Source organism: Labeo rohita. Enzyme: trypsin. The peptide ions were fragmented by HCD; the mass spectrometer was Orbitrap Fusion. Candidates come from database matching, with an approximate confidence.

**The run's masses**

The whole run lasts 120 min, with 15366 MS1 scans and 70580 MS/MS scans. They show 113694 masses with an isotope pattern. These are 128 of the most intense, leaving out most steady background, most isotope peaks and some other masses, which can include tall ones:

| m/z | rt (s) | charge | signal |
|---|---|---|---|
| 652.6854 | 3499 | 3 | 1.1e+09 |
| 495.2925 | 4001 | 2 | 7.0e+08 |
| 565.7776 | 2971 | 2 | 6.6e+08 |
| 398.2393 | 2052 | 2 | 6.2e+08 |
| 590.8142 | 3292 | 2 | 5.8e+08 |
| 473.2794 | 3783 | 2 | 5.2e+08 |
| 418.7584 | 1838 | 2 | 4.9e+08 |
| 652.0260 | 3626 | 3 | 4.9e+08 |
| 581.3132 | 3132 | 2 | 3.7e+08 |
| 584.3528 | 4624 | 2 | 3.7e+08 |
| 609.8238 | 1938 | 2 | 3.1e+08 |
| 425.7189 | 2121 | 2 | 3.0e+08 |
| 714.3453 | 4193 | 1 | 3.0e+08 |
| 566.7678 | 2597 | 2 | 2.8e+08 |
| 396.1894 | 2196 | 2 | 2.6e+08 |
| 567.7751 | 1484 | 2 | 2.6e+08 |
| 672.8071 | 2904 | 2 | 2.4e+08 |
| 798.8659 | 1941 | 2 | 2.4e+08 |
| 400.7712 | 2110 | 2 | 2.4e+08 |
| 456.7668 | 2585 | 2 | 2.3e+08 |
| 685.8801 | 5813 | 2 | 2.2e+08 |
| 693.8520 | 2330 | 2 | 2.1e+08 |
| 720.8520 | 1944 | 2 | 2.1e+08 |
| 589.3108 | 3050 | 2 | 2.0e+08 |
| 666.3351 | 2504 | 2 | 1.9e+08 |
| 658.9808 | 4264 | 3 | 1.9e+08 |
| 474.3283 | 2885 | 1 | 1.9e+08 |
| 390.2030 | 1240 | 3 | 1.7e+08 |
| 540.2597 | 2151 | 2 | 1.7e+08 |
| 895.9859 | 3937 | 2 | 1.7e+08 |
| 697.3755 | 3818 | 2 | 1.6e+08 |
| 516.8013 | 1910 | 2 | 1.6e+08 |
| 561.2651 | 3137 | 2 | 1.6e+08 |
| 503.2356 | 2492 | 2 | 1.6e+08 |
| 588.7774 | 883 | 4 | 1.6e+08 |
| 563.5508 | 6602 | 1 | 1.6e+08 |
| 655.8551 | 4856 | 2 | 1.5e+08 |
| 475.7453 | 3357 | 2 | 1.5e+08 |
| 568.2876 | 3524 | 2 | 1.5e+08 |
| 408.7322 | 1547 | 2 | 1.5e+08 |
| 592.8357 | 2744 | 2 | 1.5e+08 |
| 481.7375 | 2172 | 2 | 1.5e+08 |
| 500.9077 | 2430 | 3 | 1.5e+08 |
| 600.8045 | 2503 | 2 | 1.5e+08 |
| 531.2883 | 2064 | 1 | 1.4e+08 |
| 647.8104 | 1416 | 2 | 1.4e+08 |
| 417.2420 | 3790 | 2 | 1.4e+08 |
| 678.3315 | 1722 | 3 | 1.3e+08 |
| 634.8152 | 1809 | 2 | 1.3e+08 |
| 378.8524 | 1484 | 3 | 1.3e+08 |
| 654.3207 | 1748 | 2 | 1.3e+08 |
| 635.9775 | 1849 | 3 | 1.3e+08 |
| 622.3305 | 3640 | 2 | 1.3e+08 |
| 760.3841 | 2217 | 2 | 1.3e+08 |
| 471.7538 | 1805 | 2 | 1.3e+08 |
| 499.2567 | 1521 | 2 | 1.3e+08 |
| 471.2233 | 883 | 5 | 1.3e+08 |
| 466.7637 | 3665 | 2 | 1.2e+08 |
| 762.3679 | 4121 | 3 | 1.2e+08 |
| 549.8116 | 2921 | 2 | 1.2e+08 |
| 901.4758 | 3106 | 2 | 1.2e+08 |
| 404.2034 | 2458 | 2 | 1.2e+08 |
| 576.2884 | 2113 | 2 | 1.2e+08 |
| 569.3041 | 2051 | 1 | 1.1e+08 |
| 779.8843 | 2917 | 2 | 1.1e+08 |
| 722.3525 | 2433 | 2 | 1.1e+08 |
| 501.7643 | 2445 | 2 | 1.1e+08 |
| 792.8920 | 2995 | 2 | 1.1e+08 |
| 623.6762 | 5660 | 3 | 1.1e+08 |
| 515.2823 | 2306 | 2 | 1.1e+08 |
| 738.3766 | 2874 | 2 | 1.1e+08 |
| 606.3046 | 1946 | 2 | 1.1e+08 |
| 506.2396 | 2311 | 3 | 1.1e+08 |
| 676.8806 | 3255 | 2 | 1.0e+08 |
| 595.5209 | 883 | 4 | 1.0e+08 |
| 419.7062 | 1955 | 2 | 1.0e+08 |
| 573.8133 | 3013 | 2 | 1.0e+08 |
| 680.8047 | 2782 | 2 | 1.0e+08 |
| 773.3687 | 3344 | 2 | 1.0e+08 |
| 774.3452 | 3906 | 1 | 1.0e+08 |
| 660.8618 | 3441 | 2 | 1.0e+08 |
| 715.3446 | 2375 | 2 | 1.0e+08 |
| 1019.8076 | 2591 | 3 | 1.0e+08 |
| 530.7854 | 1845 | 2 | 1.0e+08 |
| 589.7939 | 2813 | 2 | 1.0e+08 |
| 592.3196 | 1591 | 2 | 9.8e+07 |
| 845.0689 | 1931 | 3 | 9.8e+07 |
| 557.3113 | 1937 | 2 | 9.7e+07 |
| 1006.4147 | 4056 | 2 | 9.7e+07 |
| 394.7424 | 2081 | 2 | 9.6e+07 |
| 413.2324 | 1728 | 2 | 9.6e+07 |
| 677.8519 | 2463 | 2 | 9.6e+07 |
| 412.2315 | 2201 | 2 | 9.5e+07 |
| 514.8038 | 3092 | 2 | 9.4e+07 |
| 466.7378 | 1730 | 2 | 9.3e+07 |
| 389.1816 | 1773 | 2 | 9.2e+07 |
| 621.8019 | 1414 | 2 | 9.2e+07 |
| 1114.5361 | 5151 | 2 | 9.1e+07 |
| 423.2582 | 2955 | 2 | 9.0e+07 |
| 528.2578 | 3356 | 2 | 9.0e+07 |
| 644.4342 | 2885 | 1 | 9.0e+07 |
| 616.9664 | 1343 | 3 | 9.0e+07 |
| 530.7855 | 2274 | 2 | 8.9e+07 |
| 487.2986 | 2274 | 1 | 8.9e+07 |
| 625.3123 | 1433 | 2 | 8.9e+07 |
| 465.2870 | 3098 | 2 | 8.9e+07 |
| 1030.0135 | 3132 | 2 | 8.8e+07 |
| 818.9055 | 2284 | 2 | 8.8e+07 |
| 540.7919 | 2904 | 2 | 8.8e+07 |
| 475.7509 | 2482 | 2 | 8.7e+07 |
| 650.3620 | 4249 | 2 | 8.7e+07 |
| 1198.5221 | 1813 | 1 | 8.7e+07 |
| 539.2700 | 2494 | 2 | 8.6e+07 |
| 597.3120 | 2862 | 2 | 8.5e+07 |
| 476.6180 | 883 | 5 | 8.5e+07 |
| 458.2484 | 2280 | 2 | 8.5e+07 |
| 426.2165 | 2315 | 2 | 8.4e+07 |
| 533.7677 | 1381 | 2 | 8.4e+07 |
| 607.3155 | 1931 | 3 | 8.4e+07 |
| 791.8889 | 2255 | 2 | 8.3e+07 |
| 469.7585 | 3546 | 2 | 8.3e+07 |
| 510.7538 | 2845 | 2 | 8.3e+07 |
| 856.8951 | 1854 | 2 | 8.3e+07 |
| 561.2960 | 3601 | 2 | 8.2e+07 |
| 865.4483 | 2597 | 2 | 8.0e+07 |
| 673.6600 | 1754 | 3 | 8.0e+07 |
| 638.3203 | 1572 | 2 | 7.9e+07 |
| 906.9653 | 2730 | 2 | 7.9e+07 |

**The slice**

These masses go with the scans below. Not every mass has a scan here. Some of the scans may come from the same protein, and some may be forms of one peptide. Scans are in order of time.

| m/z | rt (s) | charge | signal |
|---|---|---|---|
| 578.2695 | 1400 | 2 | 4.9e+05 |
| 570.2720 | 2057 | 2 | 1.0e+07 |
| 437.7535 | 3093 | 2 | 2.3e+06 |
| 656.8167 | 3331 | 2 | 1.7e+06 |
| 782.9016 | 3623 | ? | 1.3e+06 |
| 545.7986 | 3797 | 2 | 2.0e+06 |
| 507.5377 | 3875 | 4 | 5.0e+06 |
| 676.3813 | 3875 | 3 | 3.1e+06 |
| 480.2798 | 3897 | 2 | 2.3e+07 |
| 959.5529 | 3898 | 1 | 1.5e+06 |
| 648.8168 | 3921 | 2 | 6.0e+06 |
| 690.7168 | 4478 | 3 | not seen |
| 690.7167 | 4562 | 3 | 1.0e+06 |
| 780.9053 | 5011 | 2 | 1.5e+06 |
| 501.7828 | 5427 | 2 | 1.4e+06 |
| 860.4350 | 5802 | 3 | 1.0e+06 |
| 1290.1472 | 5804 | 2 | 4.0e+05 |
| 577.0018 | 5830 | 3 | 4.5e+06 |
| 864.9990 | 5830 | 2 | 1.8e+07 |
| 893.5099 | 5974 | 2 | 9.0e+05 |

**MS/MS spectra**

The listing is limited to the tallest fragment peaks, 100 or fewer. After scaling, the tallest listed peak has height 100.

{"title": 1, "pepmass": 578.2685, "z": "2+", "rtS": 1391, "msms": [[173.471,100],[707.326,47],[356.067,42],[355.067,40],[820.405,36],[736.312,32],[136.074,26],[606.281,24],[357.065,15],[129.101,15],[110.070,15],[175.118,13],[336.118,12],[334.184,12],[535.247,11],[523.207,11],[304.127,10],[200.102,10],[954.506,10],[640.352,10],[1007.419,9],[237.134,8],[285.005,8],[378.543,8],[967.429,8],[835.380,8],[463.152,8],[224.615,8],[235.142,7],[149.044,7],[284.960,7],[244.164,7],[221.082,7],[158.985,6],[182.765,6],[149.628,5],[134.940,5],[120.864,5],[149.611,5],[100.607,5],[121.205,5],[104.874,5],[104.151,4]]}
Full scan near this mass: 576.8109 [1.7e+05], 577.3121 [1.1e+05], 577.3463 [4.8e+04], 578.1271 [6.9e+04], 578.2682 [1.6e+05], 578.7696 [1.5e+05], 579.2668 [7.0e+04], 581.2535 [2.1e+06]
Identified fragments: y1+ +R at 175.118; y5+ at 535.247; y6+ +A at 606.281; y7+ +T at 707.326; y8+ +L at 820.405; y9+ +M(+15.99) at 967.429; b3+ +TSM(+15.99) at 336.118
Putative peptide: TSM(+15.99)LTAESGSR
Conf.: 99%
Close rivals: none close
Protein: Collagen alpha-3(VI) chain-like protein (ROHU_018803, A0A498NB91)

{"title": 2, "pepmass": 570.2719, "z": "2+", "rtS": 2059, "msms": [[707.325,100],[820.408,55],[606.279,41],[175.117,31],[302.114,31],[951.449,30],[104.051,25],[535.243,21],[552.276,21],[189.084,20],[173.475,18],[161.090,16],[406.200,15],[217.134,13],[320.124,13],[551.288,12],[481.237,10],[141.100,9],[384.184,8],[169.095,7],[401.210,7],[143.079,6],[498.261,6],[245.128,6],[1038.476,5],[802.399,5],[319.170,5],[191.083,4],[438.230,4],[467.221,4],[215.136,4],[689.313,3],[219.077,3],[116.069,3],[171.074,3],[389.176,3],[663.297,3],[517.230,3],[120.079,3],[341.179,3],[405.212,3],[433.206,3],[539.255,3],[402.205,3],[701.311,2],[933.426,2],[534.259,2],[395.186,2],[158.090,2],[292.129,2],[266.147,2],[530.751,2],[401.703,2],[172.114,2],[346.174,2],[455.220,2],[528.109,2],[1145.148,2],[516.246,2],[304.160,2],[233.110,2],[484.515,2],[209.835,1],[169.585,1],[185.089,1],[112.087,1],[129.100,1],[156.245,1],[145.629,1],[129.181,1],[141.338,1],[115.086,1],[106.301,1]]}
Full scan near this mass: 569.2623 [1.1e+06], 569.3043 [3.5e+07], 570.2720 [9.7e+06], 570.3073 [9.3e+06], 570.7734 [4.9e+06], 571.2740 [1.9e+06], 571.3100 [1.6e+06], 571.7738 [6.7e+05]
Relative to scan 1, the neutral mass is about 15.99 Da lighter. Recurring here: scan 1's y1+, y5+, y6+, y7+ and y8+. Moved by the same mass: that scan's b3+ to 320.124, y9+ to 951.449.
Identified fragments: y1+ +R at 175.117; y3+ +GS at 319.170; y4+ +S at 406.200; y5+ +E at 535.243; y6+ +A at 606.279; y7+ +T at 707.325; y8+ +L at 820.408; y9+ +M at 951.449; y10+ +S at 1038.476; b2+ +TS at 189.084; b3+ +M at 320.124; b4+ +L at 433.206; b5+ +T at 534.259; y1-NH3+ at 158.090; y4-NH3+ at 389.176; y5-H2O+ at 517.230; y7-H2O+ at 689.313; y8-H2O+ at 802.399; y8-H2O++ at 401.703; y9-H2O+ at 933.426; y9-H2O++ at 467.221; b2-H2O+ at 171.074; b3-H2O+ at 302.114; b5-H2O+ at 516.246; a2+ at 161.090; a3+ at 292.129; a4+ at 405.212; internal SM-CO at 191.083; internal LT at 215.136; internal ML-CO at 217.134; internal SM at 219.077; internal ML at 245.128; internal MLT at 346.174; Imm-M at 104.051; Imm-R-NH3 at 112.087
Putative peptide: TSMLTAESGSR
Conf.: 99%
Close rivals: none close
Protein: Collagen alpha-3(VI) chain-like protein (ROHU_018803, A0A498NB91)

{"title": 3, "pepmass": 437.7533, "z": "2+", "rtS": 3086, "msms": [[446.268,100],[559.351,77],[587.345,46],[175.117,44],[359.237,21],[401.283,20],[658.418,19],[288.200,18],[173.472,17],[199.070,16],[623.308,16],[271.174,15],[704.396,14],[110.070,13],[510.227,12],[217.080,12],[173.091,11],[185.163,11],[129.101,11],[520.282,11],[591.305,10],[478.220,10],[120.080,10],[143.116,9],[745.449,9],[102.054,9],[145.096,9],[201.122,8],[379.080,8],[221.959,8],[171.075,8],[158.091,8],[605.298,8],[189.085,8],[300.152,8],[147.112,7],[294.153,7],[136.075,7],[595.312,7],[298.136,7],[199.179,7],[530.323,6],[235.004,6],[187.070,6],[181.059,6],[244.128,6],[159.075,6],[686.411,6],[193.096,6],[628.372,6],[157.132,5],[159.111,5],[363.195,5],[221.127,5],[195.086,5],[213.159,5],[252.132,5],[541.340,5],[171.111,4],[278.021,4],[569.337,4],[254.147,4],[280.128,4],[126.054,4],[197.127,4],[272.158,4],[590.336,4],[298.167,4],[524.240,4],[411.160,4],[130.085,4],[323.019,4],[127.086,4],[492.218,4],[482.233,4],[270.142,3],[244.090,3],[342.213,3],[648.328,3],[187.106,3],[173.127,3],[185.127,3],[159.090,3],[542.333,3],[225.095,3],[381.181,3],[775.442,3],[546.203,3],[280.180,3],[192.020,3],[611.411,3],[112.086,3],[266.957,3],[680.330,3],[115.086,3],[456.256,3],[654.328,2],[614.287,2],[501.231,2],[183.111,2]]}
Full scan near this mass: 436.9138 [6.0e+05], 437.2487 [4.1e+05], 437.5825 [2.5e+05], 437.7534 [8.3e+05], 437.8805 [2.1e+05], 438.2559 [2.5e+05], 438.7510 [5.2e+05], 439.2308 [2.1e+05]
Identified fragments: y1+ +R at 175.117; y2+ +I at 288.200; y3+ +A at 359.237; y4+ +S at 446.268; y5+ +L at 559.351; y5++ at 280.180; y6+ +V at 658.418; y7+ +S at 745.449; b2+ +ES at 217.080; y1-NH3+ at 158.091; y2-NH3+ at 271.174; y3-NH3+ at 342.213; y5-H2O+ at 541.340; b2-H2O+ at 199.070; b3-H2O+ at 298.136; a1+ at 102.054; a2+ at 189.085; internal AI-CO at 157.132; internal SA at 159.075; internal SV-CO at 159.111; internal LS-CO at 173.127; internal LS-H2O at 183.111; internal AI at 185.127; internal VL-CO at 185.163; internal SV at 187.106; internal LS at 201.122; internal VL at 213.159; internal LSA-H2O at 254.147; internal LSA at 272.158; Imm-R-NH3 at 112.086
Putative peptide: ESVLSAIR
Conf.: 99%
Close rivals: none close
Protein: Collagen alpha-3(VI) chain-like protein (ROHU_018803, A0A498NB91)

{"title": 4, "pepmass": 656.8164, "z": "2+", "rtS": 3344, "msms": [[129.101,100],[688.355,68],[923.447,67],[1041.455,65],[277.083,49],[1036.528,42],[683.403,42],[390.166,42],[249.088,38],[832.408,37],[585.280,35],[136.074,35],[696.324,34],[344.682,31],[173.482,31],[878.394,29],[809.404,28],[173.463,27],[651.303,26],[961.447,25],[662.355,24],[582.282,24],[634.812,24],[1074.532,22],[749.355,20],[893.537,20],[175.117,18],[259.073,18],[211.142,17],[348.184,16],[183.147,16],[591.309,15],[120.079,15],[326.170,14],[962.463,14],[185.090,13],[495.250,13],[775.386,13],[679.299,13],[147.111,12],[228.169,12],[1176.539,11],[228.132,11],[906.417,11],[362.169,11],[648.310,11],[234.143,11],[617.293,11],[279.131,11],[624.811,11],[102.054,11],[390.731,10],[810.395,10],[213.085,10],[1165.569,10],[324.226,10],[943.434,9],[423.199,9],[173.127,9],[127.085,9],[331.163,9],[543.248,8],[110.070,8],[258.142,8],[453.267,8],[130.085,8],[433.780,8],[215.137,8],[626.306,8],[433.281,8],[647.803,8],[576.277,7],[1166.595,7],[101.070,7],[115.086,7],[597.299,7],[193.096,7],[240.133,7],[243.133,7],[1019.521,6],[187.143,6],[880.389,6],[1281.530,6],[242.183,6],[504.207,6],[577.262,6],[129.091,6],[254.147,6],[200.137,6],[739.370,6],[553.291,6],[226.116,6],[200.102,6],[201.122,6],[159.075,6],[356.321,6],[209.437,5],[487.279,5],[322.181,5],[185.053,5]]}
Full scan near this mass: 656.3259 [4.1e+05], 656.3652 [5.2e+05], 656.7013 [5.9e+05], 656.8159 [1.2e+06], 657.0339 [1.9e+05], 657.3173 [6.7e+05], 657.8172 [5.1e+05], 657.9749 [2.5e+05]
Identified fragments: y1+ +K at 147.111; y2+ +S at 234.143; y3+ +N at 348.184; y4+ +F at 495.250; y5+ +S at 582.282; y6+ +N at 696.324; y7+ +L at 809.404; y8+ +N at 923.447; y9+ +I at 1036.528; y10+ +E at 1165.569; b2+ +M(+15.99)E at 277.083; b3+ +I at 390.166; b4+ +N at 504.207; b5+ +L at 617.293; y1-H2O+ at 129.101; y1-NH3+ at 130.085; y6-NH3+ at 679.299; y8-NH3+ at 906.417; b2-CH4SO+ at 213.085; b2-H2O+ at 259.073; b3-CH4SO+ at 326.170; b5-CH4SO+ at 553.291; a2+ at 249.088; a3+ at 362.169; prec-CH4SO++ at 624.811; prec-H2O++ at 647.803; Imm-E at 102.054; Imm-F at 120.079; prec-H2O++ isotope at 648.310
Putative peptide: M(+15.99)EINLNSFNSK
Conf.: 99%
Close rivals: none close
Protein: Collagen alpha-3(VI) chain-like protein (ROHU_018803, A0A498NB91)
Likely also present: LKEALQPLLEGSPTGSQAK [z=3] - b2+ at 242.183; b6+ at 683.403; y7+ at 688.355; y8+ at 775.386; y9+ at 832.408; b8+ at 893.537; y10+ at 961.447; y11+ at 1074.532

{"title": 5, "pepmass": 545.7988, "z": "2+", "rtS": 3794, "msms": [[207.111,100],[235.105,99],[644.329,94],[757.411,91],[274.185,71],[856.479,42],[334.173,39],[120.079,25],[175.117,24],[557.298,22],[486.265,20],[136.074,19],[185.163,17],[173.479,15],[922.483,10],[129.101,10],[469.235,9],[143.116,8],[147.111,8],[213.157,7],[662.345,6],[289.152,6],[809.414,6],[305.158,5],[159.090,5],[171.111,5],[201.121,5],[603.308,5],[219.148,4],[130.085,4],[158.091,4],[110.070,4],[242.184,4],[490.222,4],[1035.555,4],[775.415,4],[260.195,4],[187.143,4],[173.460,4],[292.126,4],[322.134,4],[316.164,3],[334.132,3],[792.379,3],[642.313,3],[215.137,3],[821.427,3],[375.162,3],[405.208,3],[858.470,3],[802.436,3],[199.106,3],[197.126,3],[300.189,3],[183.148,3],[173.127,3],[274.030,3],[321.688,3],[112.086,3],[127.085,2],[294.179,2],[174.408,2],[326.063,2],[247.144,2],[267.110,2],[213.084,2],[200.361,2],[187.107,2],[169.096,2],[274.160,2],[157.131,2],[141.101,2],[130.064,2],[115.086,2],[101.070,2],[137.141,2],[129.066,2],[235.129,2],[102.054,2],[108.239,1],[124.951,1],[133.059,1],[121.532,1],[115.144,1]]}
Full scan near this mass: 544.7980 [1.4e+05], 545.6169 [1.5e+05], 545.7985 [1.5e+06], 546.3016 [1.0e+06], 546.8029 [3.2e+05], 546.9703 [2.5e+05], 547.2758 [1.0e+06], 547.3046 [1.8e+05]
Identified fragments: y1+ +R at 175.117; y2+ +V at 274.185; y4+ +PD at 486.265; y5+ +A at 557.298; y6+ +S at 644.329; y7+ +L at 757.411; y8+ +V at 856.479; b2+ +SF at 235.105; b3+ +V at 334.173; y1-NH3+ at 158.091; y4-NH3+ at 469.235; b3-H2O+ at 316.164; a2+ at 207.111; internal AP-CO at 141.101; internal AP at 169.096; internal LS-CO at 173.127; internal VL-CO at 185.163; internal LS at 201.121; internal PD at 213.084; internal VL at 213.157; internal FV-CO at 219.148; internal FV at 247.144; internal VLS at 300.189; Imm-R-NH3 at 112.086; Imm-F at 120.079
Putative peptide: SFVLSAPDVR
Conf.: 99%
Close rivals: none close
Protein: Collagen alpha-3(VI) chain-like protein (ROHU_018803, A0A498NB91)

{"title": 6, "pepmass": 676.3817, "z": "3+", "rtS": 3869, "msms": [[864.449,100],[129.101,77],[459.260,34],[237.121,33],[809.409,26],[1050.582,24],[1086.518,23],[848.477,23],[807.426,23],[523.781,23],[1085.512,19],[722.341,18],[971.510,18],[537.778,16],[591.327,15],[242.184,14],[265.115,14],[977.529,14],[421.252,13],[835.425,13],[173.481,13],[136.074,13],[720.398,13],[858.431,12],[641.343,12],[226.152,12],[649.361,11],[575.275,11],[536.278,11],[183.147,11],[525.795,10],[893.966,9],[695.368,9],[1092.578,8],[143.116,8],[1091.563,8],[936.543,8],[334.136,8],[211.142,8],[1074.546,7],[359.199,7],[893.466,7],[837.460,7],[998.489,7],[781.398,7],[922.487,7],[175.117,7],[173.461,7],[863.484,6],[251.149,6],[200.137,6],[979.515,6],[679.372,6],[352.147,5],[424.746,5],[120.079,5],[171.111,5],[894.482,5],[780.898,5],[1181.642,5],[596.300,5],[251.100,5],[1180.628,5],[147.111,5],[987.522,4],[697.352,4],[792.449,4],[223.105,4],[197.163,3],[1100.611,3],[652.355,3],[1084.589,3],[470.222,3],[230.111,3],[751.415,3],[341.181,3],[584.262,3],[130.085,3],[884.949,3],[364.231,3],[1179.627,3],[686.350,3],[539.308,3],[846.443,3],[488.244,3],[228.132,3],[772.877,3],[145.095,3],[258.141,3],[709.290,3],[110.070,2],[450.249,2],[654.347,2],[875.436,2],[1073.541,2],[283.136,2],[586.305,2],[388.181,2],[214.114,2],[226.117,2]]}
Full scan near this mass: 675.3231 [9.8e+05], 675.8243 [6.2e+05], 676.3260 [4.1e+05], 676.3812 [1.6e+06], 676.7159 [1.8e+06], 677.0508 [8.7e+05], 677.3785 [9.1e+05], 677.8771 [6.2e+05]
Identified fragments: y1+ +R at 175.117; y3+ +FV at 421.252; y4+ +D at 536.278; y5+ +L at 649.361; y6+ +A at 720.398; y7+ +S at 807.426; y8+ +G at 864.449; y9+ +I at 977.529; y15++ at 780.898; y17++ +PK at 893.466; b2+ +IK at 242.184; b9+ at 936.543; b10+ +N at 1050.582; b10++ at 525.795; y8-H2O+ at 846.443; y10-NH3+ at 1074.546; y10-NH3++ at 537.778; y17-NH3++ at 884.949; internal IGS at 258.141; internal PSADV at 470.222; internal PSADVN at 584.262; internal PKPSAD at 596.300; Imm-F at 120.079; y15++ isotope at 781.398; y17++ isotope at 893.966
Putative peptide: IKPKPSADVNIGSALDFVR
Conf.: 99%
Close rivals: none close
Protein: Collagen alpha-3(VI) chain-like protein (ROHU_018803, A0A498NB91)
Likely also present: TYSYLFSEPSR [z=2] - b2+ at 265.115; b3+ at 352.147; y3+ at 359.199; y4+ at 488.244; y5+ at 575.275; y6+ at 722.341; y7+ at 835.425; y8+ at 998.489; y9+ at 1085.512

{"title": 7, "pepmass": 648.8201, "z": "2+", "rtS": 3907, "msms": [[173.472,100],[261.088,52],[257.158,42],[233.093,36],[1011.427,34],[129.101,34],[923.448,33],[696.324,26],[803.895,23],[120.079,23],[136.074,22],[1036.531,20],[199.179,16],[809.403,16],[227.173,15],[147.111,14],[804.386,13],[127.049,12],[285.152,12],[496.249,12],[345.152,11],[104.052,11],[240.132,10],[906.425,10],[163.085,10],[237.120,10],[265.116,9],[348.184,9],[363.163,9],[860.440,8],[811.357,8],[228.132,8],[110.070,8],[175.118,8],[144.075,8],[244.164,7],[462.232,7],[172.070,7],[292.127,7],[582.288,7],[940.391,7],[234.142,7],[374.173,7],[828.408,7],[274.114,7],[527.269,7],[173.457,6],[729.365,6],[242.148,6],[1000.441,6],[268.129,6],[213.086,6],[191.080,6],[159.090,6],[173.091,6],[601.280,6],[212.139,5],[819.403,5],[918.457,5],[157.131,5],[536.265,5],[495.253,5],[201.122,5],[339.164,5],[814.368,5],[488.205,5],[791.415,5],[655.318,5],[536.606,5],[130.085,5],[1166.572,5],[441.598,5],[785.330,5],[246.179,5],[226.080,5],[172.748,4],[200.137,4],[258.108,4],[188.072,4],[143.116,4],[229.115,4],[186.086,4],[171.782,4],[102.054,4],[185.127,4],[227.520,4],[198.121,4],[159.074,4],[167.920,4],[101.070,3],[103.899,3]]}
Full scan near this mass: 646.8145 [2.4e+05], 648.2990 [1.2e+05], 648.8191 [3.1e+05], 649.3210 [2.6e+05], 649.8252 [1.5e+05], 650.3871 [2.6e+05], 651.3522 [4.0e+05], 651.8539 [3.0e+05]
Relative to scan 4, this peptide measures about 15.99 Da lighter. Shared peaks include that scan's y2+, y3+, y4+, y5+, y6+, y7+, y8+ and y9+. Moved by the same mass: scan 4's b2+ to 261.088, b3+ to 374.173.
Identified fragments: y1+ +K at 147.111; y2+ +S at 234.142; y3+ +N at 348.184; y4+ +F at 495.253; y5+ +S at 582.288; y6+ +N at 696.324; y7+ +L at 809.403; y8+ +N at 923.448; y8++ at 462.232; y9+ +I at 1036.531; b2+ +ME at 261.088; b3+ +I at 374.173; y1-H2O+ at 129.101; y1-NH3+ at 130.085; y8-NH3+ at 906.425; a2+ at 233.093; Imm-E at 102.054; Imm-M at 104.052; Imm-F at 120.079
Putative peptide: MEINLNSFNSK
Conf.: 90%
Close rivals: none close
Protein: Collagen alpha-3(VI) chain-like protein (ROHU_018803, A0A498NB91)

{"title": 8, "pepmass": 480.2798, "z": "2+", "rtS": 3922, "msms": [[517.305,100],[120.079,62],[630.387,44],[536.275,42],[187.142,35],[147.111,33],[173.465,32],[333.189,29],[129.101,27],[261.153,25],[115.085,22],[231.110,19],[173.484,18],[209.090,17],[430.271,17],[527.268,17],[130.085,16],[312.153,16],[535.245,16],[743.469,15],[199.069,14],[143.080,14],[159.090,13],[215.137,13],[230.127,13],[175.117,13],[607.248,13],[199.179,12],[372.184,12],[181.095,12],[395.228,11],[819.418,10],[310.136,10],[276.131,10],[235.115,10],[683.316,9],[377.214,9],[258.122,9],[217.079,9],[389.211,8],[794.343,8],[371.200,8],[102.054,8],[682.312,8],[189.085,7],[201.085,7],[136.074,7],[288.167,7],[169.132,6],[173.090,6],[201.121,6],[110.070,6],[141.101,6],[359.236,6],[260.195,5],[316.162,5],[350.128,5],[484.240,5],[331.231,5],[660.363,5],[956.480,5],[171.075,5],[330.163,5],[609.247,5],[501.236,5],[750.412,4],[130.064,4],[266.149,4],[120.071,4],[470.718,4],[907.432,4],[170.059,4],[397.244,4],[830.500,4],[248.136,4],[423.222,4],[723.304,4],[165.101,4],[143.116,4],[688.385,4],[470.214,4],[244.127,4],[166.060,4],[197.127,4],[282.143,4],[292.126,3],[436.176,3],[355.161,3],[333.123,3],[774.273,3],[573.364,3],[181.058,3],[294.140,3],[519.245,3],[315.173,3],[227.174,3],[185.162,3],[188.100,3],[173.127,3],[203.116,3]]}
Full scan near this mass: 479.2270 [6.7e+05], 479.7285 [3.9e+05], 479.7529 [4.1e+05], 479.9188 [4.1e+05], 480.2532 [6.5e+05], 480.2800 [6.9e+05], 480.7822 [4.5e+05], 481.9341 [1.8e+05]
Identified fragments: y1+ +R at 175.117; y3+ +LA at 359.236; y4+ +A at 430.271; y5+ +S at 517.305; y6+ +I at 630.387; y7+ +L at 743.469; y8+ +S at 830.500; b2+ +ES at 217.079; b3+ +L at 330.163; b2-H2O+ at 199.069; b3-H2O+ at 312.153; a1+ at 102.054; a2+ at 189.085
Putative peptide: ESLISALAR
Conf.: 99%
Close rivals: none close
Protein: Collagen alpha-3(VI) chain-like protein (ROHU_018803, A0A498NB91)
Likely also present: AAELPHMDIEALK [z=3] - b2+ at 143.080; y1+ at 147.111; y2+ at 260.195; y3+ at 331.231; y6+ at 688.385; y7+ at 819.418; y8+ at 956.480

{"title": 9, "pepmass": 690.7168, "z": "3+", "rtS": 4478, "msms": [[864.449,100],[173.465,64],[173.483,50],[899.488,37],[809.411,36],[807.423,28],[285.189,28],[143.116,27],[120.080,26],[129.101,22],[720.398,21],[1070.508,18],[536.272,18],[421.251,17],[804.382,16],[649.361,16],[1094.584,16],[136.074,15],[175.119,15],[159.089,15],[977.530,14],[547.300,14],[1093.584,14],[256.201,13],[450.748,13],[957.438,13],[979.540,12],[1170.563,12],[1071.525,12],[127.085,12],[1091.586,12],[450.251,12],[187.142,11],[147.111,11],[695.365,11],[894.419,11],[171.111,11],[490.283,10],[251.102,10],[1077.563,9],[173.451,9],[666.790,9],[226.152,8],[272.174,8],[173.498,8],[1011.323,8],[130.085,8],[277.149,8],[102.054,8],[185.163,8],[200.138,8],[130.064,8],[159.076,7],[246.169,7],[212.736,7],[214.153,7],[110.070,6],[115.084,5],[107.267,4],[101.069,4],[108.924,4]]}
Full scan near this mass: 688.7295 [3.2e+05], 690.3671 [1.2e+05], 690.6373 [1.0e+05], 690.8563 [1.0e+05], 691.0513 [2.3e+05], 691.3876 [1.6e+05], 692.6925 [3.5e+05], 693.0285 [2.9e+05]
Against scan 6, this peptide measures about 43.01 Da heavier. Shared peaks include that scan's y1+, y3+, y4+, y5+, y6+, y7+, y8+ and y9+. Moved by the same mass, divided by the ion's charge: that scan's b2+ to 285.189, b9+ to 979.540, b10+ to 1093.584, b10++ to 547.300.
Identified fragments: y1+ +R at 175.119; y3+ +FV at 421.251; y4+ +D at 536.272; y5+ +L at 649.361; y6+ +A at 720.398; y7+ +S at 807.423; y8+ +G at 864.449; y9+ +I at 977.530; y10+ +N at 1091.586; b2+ +(+43.01)-IK at 285.189; b9+ at 979.540; b9++ at 490.283; b10+ +N at 1093.584; b10++ at 547.300; a1+ at 129.101; Imm-F at 120.080; b10+ isotope at 1094.584
Putative peptide: (+43.01)-IKPKPSADVNIGSALDFVR
Conf.: 80%
Close rivals: none close
Protein: Collagen alpha-3(VI) chain-like protein (ROHU_018803, A0A498NB91), if the peptide is right

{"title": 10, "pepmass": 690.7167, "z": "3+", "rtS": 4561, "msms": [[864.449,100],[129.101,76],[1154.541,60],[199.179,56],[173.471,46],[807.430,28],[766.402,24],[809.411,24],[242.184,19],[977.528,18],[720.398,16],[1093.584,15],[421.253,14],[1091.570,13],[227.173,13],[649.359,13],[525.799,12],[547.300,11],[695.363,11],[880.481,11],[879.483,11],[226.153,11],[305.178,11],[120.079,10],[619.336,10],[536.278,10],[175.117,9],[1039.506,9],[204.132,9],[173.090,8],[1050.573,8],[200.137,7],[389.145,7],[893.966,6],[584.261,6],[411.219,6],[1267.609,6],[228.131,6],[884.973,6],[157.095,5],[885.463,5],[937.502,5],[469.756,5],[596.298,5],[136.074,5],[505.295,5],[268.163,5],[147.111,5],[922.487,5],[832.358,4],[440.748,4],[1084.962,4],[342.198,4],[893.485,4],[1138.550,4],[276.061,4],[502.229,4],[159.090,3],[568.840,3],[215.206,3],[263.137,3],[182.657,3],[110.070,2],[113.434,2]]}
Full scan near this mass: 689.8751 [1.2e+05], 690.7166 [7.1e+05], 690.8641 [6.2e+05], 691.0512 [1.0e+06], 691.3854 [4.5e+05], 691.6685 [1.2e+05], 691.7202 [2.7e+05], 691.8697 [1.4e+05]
Against scan 6, this peptide measures about 43.00 Da heavier. Shared peaks include that scan's y3+, y4+, y5+, y6+, y7+, y8+, y9+ and y17++. Moved by the same mass, divided by the ion's charge: scan 6's b10+ to 1093.584, b10++ to 547.300.
Identified fragments: y1+ +R at 175.117; y3+ +FV at 421.253; y4+ +D at 536.278; y5+ +L at 649.359; y6+ +A at 720.398; y7+ +S at 807.430; y8+ +G at 864.449; y9+ +I at 977.528; y10+ +N at 1091.570; y17++ at 893.485; b1+ +(+43.01)-I at 157.095; b8+ at 880.481; b8++ at 440.748; b10+ +VN at 1093.584; b10++ at 547.300; y17-NH3++ at 884.973; b2-NH3+ at 268.163; a1+ at 129.101; internal NI-CO at 200.137; internal KP at 226.153; internal NI at 228.131; internal PSADVN at 584.261; internal PKPSAD at 596.298; Imm-F at 120.079
Putative peptide: (+43.01)-IKPKPSADVNIGSALDFVR
Conf.: 75%
Close rivals: none close
Protein: Collagen alpha-3(VI) chain-like protein (ROHU_018803, A0A498NB91), if the peptide is right

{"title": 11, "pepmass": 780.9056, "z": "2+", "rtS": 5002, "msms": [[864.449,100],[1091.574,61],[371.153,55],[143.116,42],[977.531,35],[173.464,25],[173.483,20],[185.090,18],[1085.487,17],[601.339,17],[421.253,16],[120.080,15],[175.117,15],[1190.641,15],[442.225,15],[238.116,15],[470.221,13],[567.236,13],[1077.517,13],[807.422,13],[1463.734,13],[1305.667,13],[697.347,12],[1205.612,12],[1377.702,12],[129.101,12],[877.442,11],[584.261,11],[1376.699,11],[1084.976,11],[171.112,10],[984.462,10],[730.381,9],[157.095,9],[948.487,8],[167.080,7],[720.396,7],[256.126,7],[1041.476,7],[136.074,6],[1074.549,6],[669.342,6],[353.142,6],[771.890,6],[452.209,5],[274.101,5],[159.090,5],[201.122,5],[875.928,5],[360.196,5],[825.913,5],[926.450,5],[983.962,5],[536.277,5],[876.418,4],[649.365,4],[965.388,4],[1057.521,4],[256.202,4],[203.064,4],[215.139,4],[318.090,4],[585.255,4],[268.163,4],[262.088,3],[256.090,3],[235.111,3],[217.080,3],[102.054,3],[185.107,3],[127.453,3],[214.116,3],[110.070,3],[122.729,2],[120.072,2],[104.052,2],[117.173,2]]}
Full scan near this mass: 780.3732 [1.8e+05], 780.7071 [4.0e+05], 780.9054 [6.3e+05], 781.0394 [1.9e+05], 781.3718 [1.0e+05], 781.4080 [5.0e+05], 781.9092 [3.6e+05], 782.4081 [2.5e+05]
Against scan 6, this peptide measures about 466.33 Da lighter. Shared peaks include that scan's y1+, y3+, y4+, y5+, y6+, y7+, y8+ and y9+. Shifted by that mass: that scan's b9+ to 470.221 (b5+ here), b10+ to 584.261 (b6+ here).
Identified fragments: y1+ +R at 175.117; y3+ +FV at 421.253; y4+ +D at 536.277; y5+ +L at 649.365; y6+ +A at 720.396; y7+ +S at 807.422; y8+ +G at 864.449; y9+ +I at 977.531; y10+ +N at 1091.574; y11+ +V at 1190.641; y12+ +D at 1305.667; y13+ +A at 1376.699; y14+ +S at 1463.734; b2+ +PS at 185.090; b3+ +A at 256.126; b4+ +D at 371.153; b5+ +V at 470.221; b6+ +N at 584.261; b7+ +I at 697.347; y10-NH3+ at 1074.549; b2-H2O+ at 167.080; b3-H2O+ at 238.116; b4-H2O+ at 353.142; b5-H2O+ at 452.209; b6-NH3+ at 567.236; a2+ at 157.095; a5+ at 442.225; prec-H2O++ at 771.890; internal IG-CO at 143.116; internal IG at 171.112; internal VN at 214.116; internal SAD-H2O at 256.090; internal SAD at 274.101; Imm-F at 120.080; y13+ isotope at 1377.702
Putative peptide: PSADVNIGSALDFVR
Conf.: 99%
Close rivals: none close
Protein: Collagen alpha-3(VI) chain-like protein (ROHU_018803, A0A498NB91)

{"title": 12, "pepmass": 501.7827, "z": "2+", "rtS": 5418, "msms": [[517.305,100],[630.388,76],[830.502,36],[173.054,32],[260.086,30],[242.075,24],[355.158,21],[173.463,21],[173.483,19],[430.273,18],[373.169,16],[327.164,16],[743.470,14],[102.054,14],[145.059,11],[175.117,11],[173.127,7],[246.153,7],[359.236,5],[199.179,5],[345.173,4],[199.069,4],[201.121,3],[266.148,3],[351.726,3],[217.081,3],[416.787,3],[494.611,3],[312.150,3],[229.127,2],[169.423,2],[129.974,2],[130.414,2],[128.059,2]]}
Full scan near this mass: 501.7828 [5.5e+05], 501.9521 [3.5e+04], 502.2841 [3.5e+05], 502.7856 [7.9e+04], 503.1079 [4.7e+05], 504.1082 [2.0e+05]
Against scan 8, the neutral mass is about 43.01 Da heavier. Recurring here: that scan's y1+, y3+, y4+, y5+, y6+, y7+ and y8+. Shifted by that mass: that scan's b2+ to 260.086, b3+ to 373.169.
Identified fragments: y1+ +R at 175.117; y2+ +A at 246.153; y3+ +L at 359.236; y4+ +A at 430.273; y5+ +S at 517.305; y6+ +I at 630.388; y7+ +L at 743.470; y8+ +S at 830.502; b1+ +(+43.01)-E at 173.054; b2+ +S at 260.086; b3+ +L at 373.169; y2-NH3+ at 229.127; b2-H2O+ at 242.075; b3-H2O+ at 355.158; a1+ at 145.059; a3+ at 345.173; internal SL-CO at 173.127; internal SL at 201.121; Imm-E at 102.054
Putative peptide: (+43.01)-ESLISALAR
Conf.: 90%
Close rivals: none close
Protein: Collagen alpha-3(VI) chain-like protein (ROHU_018803, A0A498NB91)

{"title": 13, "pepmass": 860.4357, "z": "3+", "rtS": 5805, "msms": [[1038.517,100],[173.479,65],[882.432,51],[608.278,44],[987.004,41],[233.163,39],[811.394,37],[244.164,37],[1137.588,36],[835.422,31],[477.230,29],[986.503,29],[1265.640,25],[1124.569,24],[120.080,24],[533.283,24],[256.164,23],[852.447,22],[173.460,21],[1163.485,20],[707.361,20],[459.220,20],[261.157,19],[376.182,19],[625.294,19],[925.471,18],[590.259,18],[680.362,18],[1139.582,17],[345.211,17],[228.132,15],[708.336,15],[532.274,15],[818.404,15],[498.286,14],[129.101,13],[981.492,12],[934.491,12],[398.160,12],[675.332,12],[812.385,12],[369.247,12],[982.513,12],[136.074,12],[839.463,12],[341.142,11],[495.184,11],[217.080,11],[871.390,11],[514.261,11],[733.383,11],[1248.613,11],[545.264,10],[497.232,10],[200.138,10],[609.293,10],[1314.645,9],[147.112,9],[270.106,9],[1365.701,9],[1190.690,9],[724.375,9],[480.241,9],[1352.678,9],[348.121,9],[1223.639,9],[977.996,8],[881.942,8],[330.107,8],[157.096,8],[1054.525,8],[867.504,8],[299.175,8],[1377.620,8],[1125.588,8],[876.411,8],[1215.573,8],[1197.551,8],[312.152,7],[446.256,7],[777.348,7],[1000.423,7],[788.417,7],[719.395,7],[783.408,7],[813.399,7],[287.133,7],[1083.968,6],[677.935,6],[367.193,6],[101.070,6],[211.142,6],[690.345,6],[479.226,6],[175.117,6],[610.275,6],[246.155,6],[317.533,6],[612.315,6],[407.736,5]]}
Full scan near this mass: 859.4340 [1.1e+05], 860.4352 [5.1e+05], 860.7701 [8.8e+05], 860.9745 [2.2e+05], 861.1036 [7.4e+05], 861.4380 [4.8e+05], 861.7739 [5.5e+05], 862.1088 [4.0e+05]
Identified fragments: y1+ +K at 147.112; y2+ +P at 244.164; y3+ +T at 345.211; y4+ +T at 446.256; y5+ +S at 533.283; y6+ +F at 680.362; y7+ +M at 811.394; y8+ +A at 882.432; y9+ +V at 981.492; y10+ +G at 1038.517; y11+ +V at 1137.588; y12+ +Q at 1265.640; y19++ at 986.503; b2+ +FI at 261.157; b3+ +D at 376.182; b4+ +T at 477.230; b5+ +M at 608.278; b7+ +PI at 818.404; b11+ at 1215.573; b12+ +V at 1314.645; y1-H2O+ at 129.101; y12-NH3+ at 1248.613; y19-NH3++ at 977.996; b4-H2O+ at 459.220; b5-H2O+ at 590.259; b11-H2O+ at 1197.551; a2+ at 233.163; internal VG at 157.096; internal QV-CO at 200.138; internal PI at 211.142; internal DT at 217.080; internal QV at 228.132; internal VGV at 256.164; internal GPD at 270.106; internal DTM-H2O at 330.107; internal PDQ at 341.142; internal DTM at 348.121; internal PIGPD at 480.241; Imm-Q at 101.070; Imm-F at 120.080; y19++ isotope at 987.004
Putative peptide: FIDTMPIGPDQVQVGVAMFSTTPK
Conf.: 99%
Close rivals: none close
Protein: Collagen alpha-3(VI) chain-like protein (ROHU_018803, A0A498NB91)

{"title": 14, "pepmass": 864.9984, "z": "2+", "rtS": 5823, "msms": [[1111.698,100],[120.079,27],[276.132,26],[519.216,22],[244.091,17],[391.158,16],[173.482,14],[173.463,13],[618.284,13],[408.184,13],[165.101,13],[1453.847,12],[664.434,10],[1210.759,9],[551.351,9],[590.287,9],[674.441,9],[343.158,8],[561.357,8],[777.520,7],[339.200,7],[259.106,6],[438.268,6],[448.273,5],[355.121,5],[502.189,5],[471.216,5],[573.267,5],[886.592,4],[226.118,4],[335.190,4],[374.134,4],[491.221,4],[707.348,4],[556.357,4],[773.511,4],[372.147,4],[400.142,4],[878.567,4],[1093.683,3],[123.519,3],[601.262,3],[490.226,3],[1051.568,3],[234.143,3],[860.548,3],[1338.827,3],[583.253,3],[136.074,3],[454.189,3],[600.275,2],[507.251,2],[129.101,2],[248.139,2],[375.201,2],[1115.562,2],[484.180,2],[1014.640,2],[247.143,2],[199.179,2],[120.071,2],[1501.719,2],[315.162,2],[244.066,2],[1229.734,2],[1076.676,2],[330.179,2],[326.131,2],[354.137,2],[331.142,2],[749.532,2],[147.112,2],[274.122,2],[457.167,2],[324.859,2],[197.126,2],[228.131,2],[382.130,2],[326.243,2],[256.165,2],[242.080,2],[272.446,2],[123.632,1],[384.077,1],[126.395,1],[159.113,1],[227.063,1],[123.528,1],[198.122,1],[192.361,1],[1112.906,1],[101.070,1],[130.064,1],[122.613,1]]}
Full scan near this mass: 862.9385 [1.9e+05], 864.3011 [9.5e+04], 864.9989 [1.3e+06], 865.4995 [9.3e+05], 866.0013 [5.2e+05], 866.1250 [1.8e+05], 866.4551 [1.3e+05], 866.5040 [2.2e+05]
Identified fragments: y1+ +K at 147.112; y2+ +S at 234.143; y3+ +T at 335.190; y4+ +L at 448.273; y5+ +L at 561.357; y6+ +L at 674.441; y7+ +V at 773.511; y8+ +L at 886.592; y9+ +Q at 1014.640; y10+ +P at 1111.698; y10++ at 556.357; y11+ +V at 1210.759; y12+ +Q at 1338.827; y13+ +D at 1453.847; b2+ +FQ at 276.132; b3+ +D at 391.158; b4+ +Q at 519.216; b5+ +V at 618.284; y1-H2O+ at 129.101; y10-H2O+ at 1093.683; b2-NH3+ at 259.106; b3-NH3+ at 374.134; b4-NH3+ at 502.189; b5-H2O+ at 600.275; b5-NH3+ at 601.262; a2+ at 248.139; a4+ at 491.221; a5+ at 590.287; internal VP at 197.126; internal PQ-CO at 198.122; internal PQ at 226.118; internal QV at 228.131; internal QD at 244.091; internal LVL at 326.243; internal PQL at 339.200; internal DQV at 343.158; internal QDQ at 372.147; internal VPQL at 438.268; internal QDQV at 471.216; internal PQLVL at 551.351; internal PQLVLL at 664.434; Imm-Q at 101.070; Imm-F at 120.079
Putative peptide: FQDQVPQLVLLLTSK
Conf.: 99%
Close rivals: none close
Protein: Collagen alpha-3(VI) chain-like protein (ROHU_018803, A0A498NB91)

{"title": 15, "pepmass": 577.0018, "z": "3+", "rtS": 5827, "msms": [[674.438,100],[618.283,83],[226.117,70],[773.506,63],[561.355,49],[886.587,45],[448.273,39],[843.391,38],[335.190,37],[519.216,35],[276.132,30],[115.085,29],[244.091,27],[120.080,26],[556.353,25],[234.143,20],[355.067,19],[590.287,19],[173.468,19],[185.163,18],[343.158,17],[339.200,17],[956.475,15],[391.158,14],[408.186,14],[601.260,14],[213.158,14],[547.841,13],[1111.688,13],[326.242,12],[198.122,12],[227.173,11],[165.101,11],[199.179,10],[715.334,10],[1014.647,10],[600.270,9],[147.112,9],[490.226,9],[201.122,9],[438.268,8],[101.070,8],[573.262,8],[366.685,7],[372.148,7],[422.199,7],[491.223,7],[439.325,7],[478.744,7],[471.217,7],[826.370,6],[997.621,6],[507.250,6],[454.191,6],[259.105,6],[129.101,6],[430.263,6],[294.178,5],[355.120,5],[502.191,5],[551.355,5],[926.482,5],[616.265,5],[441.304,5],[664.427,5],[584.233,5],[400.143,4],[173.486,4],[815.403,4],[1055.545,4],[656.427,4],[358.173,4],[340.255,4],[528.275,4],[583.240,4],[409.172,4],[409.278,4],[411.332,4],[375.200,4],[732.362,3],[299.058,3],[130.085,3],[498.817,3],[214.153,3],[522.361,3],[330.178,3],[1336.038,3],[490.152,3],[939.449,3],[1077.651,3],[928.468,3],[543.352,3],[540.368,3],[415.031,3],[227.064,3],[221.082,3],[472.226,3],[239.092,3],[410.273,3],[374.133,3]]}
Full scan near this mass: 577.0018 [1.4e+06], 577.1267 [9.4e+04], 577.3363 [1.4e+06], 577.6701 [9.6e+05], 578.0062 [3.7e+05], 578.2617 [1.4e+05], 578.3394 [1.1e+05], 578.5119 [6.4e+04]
Same neutral mass as scan 14, in a different charge state and at about the same time. Shared peaks include scan 14's y4+, y5+, y6+, y7+, y8+, y9+, y10+ and y10++.
Identified fragments: y1+ +K at 147.112; y2+ +S at 234.143; y3+ +T at 335.190; y4+ +L at 448.273; y5+ +L at 561.355; y6+ +L at 674.438; y7+ +V at 773.506; y8+ +L at 886.587; y9+ +Q at 1014.647; y10+ +P at 1111.688; y10++ at 556.353; b2+ +FQ at 276.132; b3+ +D at 391.158; b4+ +Q at 519.216; b5+ +V at 618.283; b6+ +P at 715.334; b7+ +Q at 843.391; b8+ +L at 956.475; b9+ +V at 1055.545; y1-H2O+ at 129.101; y1-NH3+ at 130.085; y4-H2O+ at 430.263; y6-H2O+ at 656.427; y9-NH3+ at 997.621; y9-H2O++ at 498.817; y10-NH3++ at 547.841; b2-NH3+ at 259.105; b3-NH3+ at 374.133; b4-NH3+ at 502.191; b5-H2O+ at 600.270; b5-NH3+ at 601.260; b7-NH3+ at 826.370; b8-NH3+ at 939.449; a4+ at 491.223; a5+ at 590.287; a7+ at 815.403; internal LV-CO at 185.163; internal PQ-CO at 198.122; internal LL-CO at 199.179; internal LV at 213.158; internal PQ at 226.117; internal LL at 227.173; internal QD at 244.091; internal LVL at 326.242; internal PQL at 339.200; internal LLL at 340.255; internal DQV at 343.158; internal QDQ at 372.148; internal VPQL at 438.268; internal LVLL at 439.325; internal LLLT at 441.304; internal QDQV at 471.217; Imm-Q at 101.070; Imm-F at 120.080
Putative peptide: FQDQVPQLVLLLTSK
Conf.: 99%
Close rivals: none close
Protein: Collagen alpha-3(VI) chain-like protein (ROHU_018803, A0A498NB91)

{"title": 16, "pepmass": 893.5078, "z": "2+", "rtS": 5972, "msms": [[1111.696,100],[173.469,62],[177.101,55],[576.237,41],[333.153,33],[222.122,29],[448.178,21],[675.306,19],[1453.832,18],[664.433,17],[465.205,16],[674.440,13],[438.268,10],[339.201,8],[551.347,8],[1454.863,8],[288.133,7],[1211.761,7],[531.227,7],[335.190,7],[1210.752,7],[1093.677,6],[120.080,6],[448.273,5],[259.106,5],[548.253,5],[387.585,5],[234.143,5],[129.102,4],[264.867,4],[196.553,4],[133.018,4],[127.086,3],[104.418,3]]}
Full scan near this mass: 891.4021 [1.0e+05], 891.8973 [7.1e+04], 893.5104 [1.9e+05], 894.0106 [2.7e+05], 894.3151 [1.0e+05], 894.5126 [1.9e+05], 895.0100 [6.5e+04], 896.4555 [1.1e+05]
Relative to scan 15, this peptide measures about 57.02 Da heavier. The peaks in common include that scan's y2+, y3+, y4+, y6+ and y10+. Moved by the same mass: that scan's b2+ to 333.153, b3+ to 448.178, b4+ to 576.237, b5+ to 675.306.
Identified fragments: y2+ +SK at 234.143; y3+ +T at 335.190; y4+ +L at 448.273; y6+ +LL at 674.440; y10+ at 1111.696; b2+ +(+57.02)-FQ at 333.153; b3+ +D at 448.178; b4+ +Q at 576.237; b5+ +V at 675.306; y1-H2O+ at 129.102; a1+ at 177.101; internal PQL at 339.201; internal VPQL at 438.268; internal PQLVL at 551.347; internal PQLVLL at 664.433; Imm-F at 120.080
Putative peptide: (+57.02)-FQDQVPQLVLLLTSK
Conf.: 70%
Close rivals: none close
Protein: Collagen alpha-3(VI) chain-like protein (ROHU_018803, A0A498NB91), if the peptide is right

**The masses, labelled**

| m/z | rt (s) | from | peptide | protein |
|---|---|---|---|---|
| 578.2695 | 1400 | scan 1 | TSM(+15.99)LTAESGSR | Collagen alpha-3(VI) chain-like protein (A0A498NB91) |
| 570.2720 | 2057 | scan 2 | TSMLTAESGSR | Collagen alpha-3(VI) chain-like protein (A0A498NB91) |
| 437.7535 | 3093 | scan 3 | ESVLSAIR | Collagen alpha-3(VI) chain-like protein (A0A498NB91) |
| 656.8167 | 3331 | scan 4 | M(+15.99)EINLNSFNSK | Collagen alpha-3(VI) chain-like protein (A0A498NB91) |
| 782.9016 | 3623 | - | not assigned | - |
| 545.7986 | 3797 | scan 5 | SFVLSAPDVR | Collagen alpha-3(VI) chain-like protein (A0A498NB91) |
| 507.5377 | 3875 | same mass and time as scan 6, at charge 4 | IKPKPSADVNIGSALDFVR | Collagen alpha-3(VI) chain-like protein (A0A498NB91) |
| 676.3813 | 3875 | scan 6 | IKPKPSADVNIGSALDFVR | Collagen alpha-3(VI) chain-like protein (A0A498NB91) |
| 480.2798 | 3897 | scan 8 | ESLISALAR | Collagen alpha-3(VI) chain-like protein (A0A498NB91) |
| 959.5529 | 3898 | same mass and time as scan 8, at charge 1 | ESLISALAR | Collagen alpha-3(VI) chain-like protein (A0A498NB91) |
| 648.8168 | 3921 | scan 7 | MEINLNSFNSK | Collagen alpha-3(VI) chain-like protein (A0A498NB91) |
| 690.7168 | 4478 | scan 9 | (+43.01)-IKPKPSADVNIGSALDFVR (uncertain) | Collagen alpha-3(VI) chain-like protein (A0A498NB91), if the peptide is right |
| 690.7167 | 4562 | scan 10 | (+43.01)-IKPKPSADVNIGSALDFVR (uncertain) | Collagen alpha-3(VI) chain-like protein (A0A498NB91), if the peptide is right |
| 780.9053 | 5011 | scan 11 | PSADVNIGSALDFVR | Collagen alpha-3(VI) chain-like protein (A0A498NB91) |
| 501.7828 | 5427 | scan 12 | (+43.01)-ESLISALAR | Collagen alpha-3(VI) chain-like protein (A0A498NB91) |
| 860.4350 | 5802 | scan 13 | FIDTMPIGPDQVQVGVAMFSTTPK | Collagen alpha-3(VI) chain-like protein (A0A498NB91) |
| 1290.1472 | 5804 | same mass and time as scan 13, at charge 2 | FIDTMPIGPDQVQVGVAMFSTTPK | Collagen alpha-3(VI) chain-like protein (A0A498NB91) |
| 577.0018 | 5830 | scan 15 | FQDQVPQLVLLLTSK | Collagen alpha-3(VI) chain-like protein (A0A498NB91) |
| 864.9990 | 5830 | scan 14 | FQDQVPQLVLLLTSK | Collagen alpha-3(VI) chain-like protein (A0A498NB91) |
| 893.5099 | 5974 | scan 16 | (+57.02)-FQDQVPQLVLLLTSK (uncertain) | Collagen alpha-3(VI) chain-like protein (A0A498NB91), if the peptide is right |

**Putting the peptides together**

- Scans 1, 2, 3, 4, 5, 6, 7, 8, 11, 12, 13, 14 and 15: 9 peptides of Collagen alpha-3(VI) chain-like protein (ROHU_018803, A0A498NB91). These scans cover residues 94-101, 188-197 and 258-346 of its 4941 residues. Scans 9, 10 and 16 may belong here too.